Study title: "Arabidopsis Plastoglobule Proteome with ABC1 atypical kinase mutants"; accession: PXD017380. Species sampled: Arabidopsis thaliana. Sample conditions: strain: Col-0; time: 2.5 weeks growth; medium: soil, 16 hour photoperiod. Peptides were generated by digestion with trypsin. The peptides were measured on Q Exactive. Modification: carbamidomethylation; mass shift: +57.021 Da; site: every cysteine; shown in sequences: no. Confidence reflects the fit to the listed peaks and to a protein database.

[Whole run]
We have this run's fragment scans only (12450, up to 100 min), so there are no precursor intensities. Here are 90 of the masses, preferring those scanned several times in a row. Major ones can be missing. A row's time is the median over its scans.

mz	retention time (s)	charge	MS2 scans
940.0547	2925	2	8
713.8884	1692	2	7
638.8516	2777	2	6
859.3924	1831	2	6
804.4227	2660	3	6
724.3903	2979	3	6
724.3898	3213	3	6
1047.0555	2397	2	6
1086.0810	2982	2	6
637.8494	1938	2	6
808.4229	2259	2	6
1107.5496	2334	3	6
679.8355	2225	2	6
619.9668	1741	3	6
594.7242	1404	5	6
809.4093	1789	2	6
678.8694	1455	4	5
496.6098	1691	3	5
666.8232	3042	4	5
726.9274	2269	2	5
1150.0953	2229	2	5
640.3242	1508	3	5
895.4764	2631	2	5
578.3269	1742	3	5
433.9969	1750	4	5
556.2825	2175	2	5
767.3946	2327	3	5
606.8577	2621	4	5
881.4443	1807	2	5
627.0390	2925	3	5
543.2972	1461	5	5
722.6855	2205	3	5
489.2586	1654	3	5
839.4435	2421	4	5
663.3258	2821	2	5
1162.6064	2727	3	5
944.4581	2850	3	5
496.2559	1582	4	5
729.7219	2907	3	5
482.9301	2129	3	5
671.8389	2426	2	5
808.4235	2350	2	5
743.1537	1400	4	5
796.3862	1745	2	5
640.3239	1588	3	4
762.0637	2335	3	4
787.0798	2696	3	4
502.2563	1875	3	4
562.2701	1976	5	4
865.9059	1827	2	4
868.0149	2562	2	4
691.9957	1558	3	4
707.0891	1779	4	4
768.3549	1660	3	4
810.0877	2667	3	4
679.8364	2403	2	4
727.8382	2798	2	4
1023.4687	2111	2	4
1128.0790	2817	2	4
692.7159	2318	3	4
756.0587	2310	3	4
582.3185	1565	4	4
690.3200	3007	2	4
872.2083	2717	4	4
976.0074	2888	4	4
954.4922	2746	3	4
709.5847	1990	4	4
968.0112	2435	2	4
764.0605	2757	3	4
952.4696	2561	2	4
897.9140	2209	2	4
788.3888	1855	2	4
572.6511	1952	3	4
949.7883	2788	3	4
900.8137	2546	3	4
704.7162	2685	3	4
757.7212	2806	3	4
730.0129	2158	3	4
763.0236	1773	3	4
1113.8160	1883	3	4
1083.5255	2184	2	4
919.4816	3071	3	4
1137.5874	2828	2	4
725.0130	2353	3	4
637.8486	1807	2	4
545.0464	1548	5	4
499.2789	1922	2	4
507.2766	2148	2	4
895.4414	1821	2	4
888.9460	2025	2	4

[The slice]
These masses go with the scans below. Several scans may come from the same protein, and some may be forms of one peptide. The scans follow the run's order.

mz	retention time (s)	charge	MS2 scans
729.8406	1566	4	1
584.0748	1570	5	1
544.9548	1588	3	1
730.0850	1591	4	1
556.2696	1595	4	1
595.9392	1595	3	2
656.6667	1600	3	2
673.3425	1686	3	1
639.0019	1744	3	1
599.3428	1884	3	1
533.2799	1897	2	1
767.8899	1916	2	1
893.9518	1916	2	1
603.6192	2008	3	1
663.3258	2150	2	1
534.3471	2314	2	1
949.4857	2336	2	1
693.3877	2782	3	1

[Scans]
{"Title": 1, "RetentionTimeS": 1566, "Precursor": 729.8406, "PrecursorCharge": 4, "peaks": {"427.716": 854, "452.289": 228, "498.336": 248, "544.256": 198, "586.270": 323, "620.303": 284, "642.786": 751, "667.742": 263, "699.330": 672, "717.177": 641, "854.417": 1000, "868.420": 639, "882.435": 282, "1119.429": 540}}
Ion assignments: 620.303 y6, 854.417 y8, 427.716 y8^2, 642.786 y13^2, 699.330 y14^2, 868.420 y17^2, 452.289 internal PQII
Proposed sequence: INSETASGEYEPQIINGSGDPHHHGGGR
Conf.: 60%

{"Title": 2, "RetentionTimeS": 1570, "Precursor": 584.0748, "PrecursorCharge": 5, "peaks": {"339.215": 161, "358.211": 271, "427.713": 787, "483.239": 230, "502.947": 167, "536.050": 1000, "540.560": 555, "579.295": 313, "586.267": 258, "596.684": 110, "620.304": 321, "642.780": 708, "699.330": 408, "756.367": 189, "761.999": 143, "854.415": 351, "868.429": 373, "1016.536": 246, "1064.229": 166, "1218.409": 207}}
Ion assignments: 483.239 y5, 620.304 y6, 854.415 y8, 427.713 y8^2, 642.780 y13^2, 699.330 y14^2, 868.429 y17^2, 579.295 y17^3
Proposed sequence: INSETASGEYEPQIINGSGDPHHHGGGR
Conf.: 60%

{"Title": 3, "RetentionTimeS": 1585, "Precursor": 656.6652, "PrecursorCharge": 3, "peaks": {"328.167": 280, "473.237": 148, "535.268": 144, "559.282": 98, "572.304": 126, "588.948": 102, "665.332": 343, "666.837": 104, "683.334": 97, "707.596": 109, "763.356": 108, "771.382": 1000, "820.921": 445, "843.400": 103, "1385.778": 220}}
Ion assignments: 473.237 y3, 572.304 y4, 665.332 y10^2, 771.382 y12^2, 820.921 y13^2, 328.167 b3, 683.334 y5-17
Proposed sequence: NNVVPDHNQHIQVYYK
Conf.: 90%

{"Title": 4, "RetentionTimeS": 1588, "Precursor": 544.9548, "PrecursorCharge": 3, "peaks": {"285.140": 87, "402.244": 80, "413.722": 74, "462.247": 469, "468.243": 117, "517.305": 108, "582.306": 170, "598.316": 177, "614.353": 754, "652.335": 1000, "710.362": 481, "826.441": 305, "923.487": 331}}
Ion assignments: 517.305 y4, 614.353 y5, 826.441 y7, 413.722 y7^2, 923.487 y8, 462.247 y8^2, 582.306 b5, 710.362 b6
Proposed sequence: LLM[+15.9949]HAQPPDPELQK
Conf.: 90%

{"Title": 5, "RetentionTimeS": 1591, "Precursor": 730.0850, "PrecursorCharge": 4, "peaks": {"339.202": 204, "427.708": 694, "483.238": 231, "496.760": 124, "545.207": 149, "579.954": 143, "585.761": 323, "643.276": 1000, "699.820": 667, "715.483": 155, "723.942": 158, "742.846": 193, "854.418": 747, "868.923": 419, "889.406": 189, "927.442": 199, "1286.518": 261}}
Ion assignments: 483.238 y5, 854.418 y8, 427.708 y8^2, 585.761 y12^2, 643.276 y13^2, 699.820 y14^2, 868.923 y17^2, 889.406 b9, 339.202 internal PQI
Proposed sequence: INSETASGEYEPQIIN[+0.9840]GSGDPHHHGGGR
Conf.: 90%

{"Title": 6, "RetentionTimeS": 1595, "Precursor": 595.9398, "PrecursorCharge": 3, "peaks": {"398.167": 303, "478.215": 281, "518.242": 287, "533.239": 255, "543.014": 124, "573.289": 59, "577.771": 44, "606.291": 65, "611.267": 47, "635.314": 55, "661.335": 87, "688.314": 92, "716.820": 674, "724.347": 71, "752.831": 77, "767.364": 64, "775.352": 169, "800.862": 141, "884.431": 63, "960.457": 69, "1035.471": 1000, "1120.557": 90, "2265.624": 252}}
Ion assignments: 573.289 y4, 688.314 y5, 775.352 y6, 1035.471 y8, 518.242 y8^2, 611.267 y10^2, 716.820 y12^2, 800.862 y14^2, 398.167 internal PNAD
Proposed sequence: NAPAPNADPYSDNHFR
Conf.: 90%

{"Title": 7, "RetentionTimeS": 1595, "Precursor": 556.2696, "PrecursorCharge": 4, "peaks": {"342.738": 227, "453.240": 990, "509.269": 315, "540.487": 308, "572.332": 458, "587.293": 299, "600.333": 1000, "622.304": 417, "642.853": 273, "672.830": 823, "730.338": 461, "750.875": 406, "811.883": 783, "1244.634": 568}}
Ion assignments: 622.304 y11^2, 672.830 y12^2, 730.338 y13^2, 811.883 y14^2, 600.333 b6, 572.332 a6
Proposed sequence: RAPAGFYDTADEDRPADQVK
Conf.: 60%

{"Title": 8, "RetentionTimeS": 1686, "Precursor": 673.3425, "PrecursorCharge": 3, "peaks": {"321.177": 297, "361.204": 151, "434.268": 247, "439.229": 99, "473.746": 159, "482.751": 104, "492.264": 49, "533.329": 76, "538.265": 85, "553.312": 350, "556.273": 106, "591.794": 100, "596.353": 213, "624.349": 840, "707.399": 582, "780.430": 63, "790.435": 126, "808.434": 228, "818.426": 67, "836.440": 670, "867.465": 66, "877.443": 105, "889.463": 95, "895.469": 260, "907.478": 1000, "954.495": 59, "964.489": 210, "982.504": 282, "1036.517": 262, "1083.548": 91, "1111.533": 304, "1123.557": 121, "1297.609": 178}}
Ion assignments: 321.177 y3, 434.268 y4, 533.329 y5, 707.399 y7, 836.440 y8, 907.478 y9, 1036.517 y10, 1123.557 y11, 1297.609 y13, 553.312 b5, 624.349 b6, 361.204 b7^2, 808.434 b8, 895.469 b9, 982.504 b10, 1111.533 b11, 556.273 b11^2, 591.794 b12^2, 818.426 y8-18, 889.463 y9-18, 790.435 b8-18, 877.443 b9-18, 439.229 b9-18^2, 964.489 b10-18, 482.751 b10-18^2, 596.353 a6, 1083.548 a11
Proposed sequence: GRPIEAPSSSEAESSVLSSK
Conf.: 99%

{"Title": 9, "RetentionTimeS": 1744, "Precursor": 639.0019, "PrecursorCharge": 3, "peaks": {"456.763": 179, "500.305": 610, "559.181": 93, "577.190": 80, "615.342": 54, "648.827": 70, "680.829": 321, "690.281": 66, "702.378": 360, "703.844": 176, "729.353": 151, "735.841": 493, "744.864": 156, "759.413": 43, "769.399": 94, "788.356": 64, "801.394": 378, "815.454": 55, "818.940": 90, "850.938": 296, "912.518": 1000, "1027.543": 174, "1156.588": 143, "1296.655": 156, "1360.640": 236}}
Ion assignments: 615.342 y5, 702.378 y6, 815.454 y7, 912.518 y8, 456.763 y8^2, 1027.543 y9, 1156.588 y10, 1360.640 y12, 680.829 y12^2, 744.864 y13^2, 801.394 y14^2, 850.938 y15^2, 759.413 b7, 1296.655 y12-64, 648.827 y12-64^2, 735.841 y13-18^2, 769.399 y14-64^2
Proposed sequence: TLVIQGM[+15.9949]EDPISDPQKK
Conf.: 99%

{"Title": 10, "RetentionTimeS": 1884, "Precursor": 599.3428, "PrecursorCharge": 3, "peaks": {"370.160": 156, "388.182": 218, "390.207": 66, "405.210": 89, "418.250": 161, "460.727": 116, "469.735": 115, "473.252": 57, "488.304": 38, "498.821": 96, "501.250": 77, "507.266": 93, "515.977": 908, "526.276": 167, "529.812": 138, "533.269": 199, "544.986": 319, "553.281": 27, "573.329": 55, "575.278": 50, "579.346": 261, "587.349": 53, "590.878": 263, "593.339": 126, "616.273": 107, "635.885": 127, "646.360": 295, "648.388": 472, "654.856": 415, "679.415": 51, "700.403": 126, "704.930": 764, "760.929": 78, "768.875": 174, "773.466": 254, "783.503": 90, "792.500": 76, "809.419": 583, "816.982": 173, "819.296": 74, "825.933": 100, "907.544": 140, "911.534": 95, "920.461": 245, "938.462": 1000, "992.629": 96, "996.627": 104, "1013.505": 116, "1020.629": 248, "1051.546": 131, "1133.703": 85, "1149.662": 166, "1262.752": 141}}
Ion assignments: 488.304 y4, 783.503 y7, 996.627 y9, 498.821 y9^2, 590.878 y11^2, 648.388 y12^2, 704.930 y13^2, 773.466 y14^2, 515.977 y14^3, 816.982 y15^2, 544.986 y15^3, 501.250 b4, 616.273 b5, 1013.505 b9, 507.266 b9^2, 654.856 b12^2, 760.929 b14^2, 370.160 b3-18, 473.252 a4, 593.339 parent-18^3
Proposed sequence: YSHLDIAGRPVVVLEK
Conf.: 99%
Likely co-fragmented peptide: FLEYLDKDR (2+, m/z 599.81): 390.207 b3, 533.269 y4, 646.360 y5, 809.419 y6, 938.462 y7, 1051.546 y8

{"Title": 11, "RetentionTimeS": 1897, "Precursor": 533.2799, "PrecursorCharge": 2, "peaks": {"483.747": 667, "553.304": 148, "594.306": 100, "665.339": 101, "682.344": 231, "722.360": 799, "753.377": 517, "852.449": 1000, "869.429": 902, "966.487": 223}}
Ion assignments: 594.306 y5, 665.339 y6, 722.360 y7, 869.429 y8, 966.487 y9, 483.747 y9^2
Proposed sequence: VPFGAQFGSR
Conf.: 99%

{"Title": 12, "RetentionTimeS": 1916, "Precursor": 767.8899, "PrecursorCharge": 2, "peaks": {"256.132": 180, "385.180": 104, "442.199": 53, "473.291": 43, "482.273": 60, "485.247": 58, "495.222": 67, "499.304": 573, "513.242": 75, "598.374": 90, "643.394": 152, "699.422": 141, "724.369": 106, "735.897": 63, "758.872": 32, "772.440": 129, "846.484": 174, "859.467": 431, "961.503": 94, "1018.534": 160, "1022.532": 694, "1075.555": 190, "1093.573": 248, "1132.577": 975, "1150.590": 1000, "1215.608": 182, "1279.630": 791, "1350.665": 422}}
Ion assignments: 499.304 y4, 598.374 y5, 699.422 y6, 846.484 y7, 961.503 y8, 1018.534 y9, 1075.555 y10, 1132.577 y11, 1279.630 y12, 482.273 y4-17, 1215.608 y12-64, 758.872 parent-18^2
Proposed sequence: AAIM[+15.9949]GGGDFTVPVQR
Conf.: 99%

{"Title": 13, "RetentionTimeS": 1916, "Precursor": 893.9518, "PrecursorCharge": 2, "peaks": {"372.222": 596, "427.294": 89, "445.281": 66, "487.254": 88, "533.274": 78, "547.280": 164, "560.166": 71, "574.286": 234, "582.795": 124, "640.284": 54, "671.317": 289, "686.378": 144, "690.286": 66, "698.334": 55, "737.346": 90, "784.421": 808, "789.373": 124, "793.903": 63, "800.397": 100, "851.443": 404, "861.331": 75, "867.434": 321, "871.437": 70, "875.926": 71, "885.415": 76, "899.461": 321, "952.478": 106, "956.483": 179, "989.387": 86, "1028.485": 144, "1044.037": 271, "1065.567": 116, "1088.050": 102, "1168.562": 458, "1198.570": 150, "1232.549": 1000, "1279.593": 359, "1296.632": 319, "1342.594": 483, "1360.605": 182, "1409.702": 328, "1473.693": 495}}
Relative to scan 9, this peptide measures about 128.09 Da lighter. Moved by the same mass: that scan's y5 to 487.254 (y4 here), y6 to 574.286 (y5 here), y8 to 784.421 (y7 here), y9 to 899.461 (y8 here), y10 to 1028.485 (y9 here).
Ion assignments: 372.222 y3, 487.254 y4, 574.286 y5, 784.421 y7, 899.461 y8, 1028.485 y9, 1232.549 y11, 1360.605 y12, 1473.693 y13, 737.346 y13^2, 427.294 b4, 1342.594 y12-18, 1409.702 y13-64, 871.437 b8-17
Proposed sequence: TLVIQGM[+15.9949]EDPISDPQK
Conf.: 99%

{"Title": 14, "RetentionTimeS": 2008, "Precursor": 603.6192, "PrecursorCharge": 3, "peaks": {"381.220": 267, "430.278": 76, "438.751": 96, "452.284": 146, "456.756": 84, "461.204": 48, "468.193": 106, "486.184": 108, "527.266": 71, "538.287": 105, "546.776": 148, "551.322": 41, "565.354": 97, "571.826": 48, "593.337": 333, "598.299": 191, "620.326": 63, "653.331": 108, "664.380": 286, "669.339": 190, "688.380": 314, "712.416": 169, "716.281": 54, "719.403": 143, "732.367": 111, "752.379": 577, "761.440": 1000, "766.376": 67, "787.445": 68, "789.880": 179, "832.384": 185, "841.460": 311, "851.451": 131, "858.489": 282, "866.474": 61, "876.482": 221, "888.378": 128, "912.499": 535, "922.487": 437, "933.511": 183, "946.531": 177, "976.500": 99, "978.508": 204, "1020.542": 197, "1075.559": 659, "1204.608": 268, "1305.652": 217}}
Ion assignments: 565.354 y5, 712.416 y6, 841.460 y7, 912.499 y8, 456.756 y8^2, 1075.559 y9, 538.287 y9^2, 1204.608 y10, 1305.652 y11, 653.331 y11^2, 732.367 y13^2, 789.880 y14^2, 486.184 b5-18, 716.281 b7-18, 527.266 internal EFLH
Proposed sequence: TEDGTTEYAEFLHAPK
Conf.: 99%

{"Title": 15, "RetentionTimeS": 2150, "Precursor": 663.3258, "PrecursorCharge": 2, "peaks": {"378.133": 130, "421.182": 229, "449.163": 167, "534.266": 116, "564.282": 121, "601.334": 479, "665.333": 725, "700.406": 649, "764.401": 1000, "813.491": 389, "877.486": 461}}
Ion assignments: 564.282 y4, 665.333 y5, 764.401 y6, 877.486 y7, 449.163 b4, 601.334 y5-64, 700.406 y6-64, 813.491 y7-64, 378.133 internal DDF
Proposed sequence: ADDFLVTEM[+15.9949]LR
Conf.: 90%

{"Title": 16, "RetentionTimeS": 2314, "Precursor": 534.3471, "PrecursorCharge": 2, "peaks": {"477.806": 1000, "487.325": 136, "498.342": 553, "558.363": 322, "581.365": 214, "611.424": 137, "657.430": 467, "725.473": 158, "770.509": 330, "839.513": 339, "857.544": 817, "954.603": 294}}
Ion assignments: 487.325 y4, 558.363 y5, 657.430 y6, 770.509 y7, 857.544 y8, 954.603 y9, 477.806 y9^2, 581.365 b6
Proposed sequence: IPSIVALINK
Conf.: 99%
Likely co-fragmented peptide: DLNNLPLLR (2+, m/z 534.32): 498.342 y4, 611.424 y5, 725.473 y6, 839.513 y7

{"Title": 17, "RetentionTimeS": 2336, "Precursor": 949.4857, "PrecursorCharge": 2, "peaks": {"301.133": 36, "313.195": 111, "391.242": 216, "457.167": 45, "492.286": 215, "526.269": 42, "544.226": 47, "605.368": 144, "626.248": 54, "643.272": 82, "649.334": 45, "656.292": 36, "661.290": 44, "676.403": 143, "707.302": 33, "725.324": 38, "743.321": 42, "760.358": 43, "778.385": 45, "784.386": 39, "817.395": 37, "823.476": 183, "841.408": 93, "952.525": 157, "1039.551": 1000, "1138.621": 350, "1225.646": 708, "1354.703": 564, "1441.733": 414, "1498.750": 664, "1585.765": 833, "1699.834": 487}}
Ion assignments: 391.242 y3, 492.286 y4, 605.368 y5, 676.403 y6, 823.476 y7, 952.525 y8, 1039.551 y9, 1138.621 y10, 1225.646 y11, 1354.703 y12, 1441.733 y13, 1498.750 y14, 1585.765 y15, 1699.834 y16, 313.195 b3, 760.358 b8, 784.386 y15-18^2, 526.269 b6-18, 656.292 b7-17, 743.321 b8-17, 841.408 b9-18
Proposed sequence: VVNSGSESVSEFALTFPK
Conf.: 99%

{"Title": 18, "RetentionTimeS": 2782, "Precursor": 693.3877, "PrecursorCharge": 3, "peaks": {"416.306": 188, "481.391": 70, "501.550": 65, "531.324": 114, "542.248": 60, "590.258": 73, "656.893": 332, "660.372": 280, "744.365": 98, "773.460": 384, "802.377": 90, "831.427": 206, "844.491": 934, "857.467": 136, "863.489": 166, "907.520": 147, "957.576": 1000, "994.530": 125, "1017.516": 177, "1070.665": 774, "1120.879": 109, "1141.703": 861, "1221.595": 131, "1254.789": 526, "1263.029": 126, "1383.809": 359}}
Ion assignments: 416.306 y3, 531.324 y4, 660.372 y5, 773.460 y6, 844.491 y7, 957.576 y8, 1070.665 y9, 1141.703 y10, 1254.789 y11, 1383.809 y12, 907.520 y16^2
Proposed sequence: YTTDTLELAIIALEDLRK
Conf.: 99%

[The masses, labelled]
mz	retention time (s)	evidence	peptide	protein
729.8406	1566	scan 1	INSETASGEYEPQIINGSGDPHHHGGGR (uncertain)	Uncharacterized protein At4g30720 (Q0WVH3), if the peptide is right
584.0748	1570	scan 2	INSETASGEYEPQIINGSGDPHHHGGGR (uncertain)	Uncharacterized protein At4g30720 (Q0WVH3), if the peptide is right
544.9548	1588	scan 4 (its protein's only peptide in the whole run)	LLM[+15.9949]HAQPPDPELQK	ALPHA-ADR (or a close relative) (rests on one peptide)
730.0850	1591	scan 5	INSETASGEYEPQIIN[+0.9840]GSGDPHHHGGGR	Uncharacterized protein At4g30720 (Q0WVH3)
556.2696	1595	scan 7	RAPAGFYDTADEDRPADQVK (uncertain)	CDC5, if the peptide is right
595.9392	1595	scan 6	NAPAPNADPYSDNHFR	DRP1C
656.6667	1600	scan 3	NNVVPDHNQHIQVYYK	OST1A
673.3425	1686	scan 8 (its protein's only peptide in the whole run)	GRPIEAPSSSEAESSVLSSK	GPI transamidase component Gpi16 subunit family protein (A0A384K908) (rests on one peptide)
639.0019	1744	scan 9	TLVIQGM[+15.9949]EDPISDPQKK	DNA photolyase (F4JSJ6)
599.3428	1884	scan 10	YSHLDIAGRPVVVLEK	OST1A
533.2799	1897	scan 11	VPFGAQFGSR	DNA photolyase (F4JSJ6)
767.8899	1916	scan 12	AAIM[+15.9949]GGGDFTVPVQR	Uncharacterized protein At4g30720 (Q0WVH3)
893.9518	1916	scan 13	TLVIQGM[+15.9949]EDPISDPQK	DNA photolyase (F4JSJ6)
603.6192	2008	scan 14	TEDGTTEYAEFLHAPK	DRP1C
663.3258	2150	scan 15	ADDFLVTEM[+15.9949]LR	DNA photolyase (F4JSJ6)
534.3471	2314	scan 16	IPSIVALINK	DRP1C
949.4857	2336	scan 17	VVNSGSESVSEFALTFPK	OST1A
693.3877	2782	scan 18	YTTDTLELAIIALEDLRK	DNA photolyase (F4JSJ6)

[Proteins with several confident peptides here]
- Scans 3, 10 and 17: 3 peptides of Dolichyl-diphosphooligosaccharide--protein glycosyltransferase subunit 1A (OST1A, Q9SFX3). These scans cover residues 51-68 and 396-427 of its 614 residues.
- Scans 5 and 12: 2 peptides of Uncharacterized protein At4g30720 (Q0WVH3). These scans cover residues 202-229 and 558-572 of its 714 residues. Scans 1 and 2 may belong here too.
- Scans 6, 14 and 16: 3 peptides of Phragmoplastin DRP1C (DRP1C, Q8LF21). These scans cover residues 80-95, 300-309 and 509-524 of its 614 residues.
- Scans 9, 11, 13, 15 and 18: 5 peptides of DNA photolyase (At4g25290, F4JSJ6). These scans cover residues 76-93, 535-544, 569-579 and 613-629 of its 692 residues.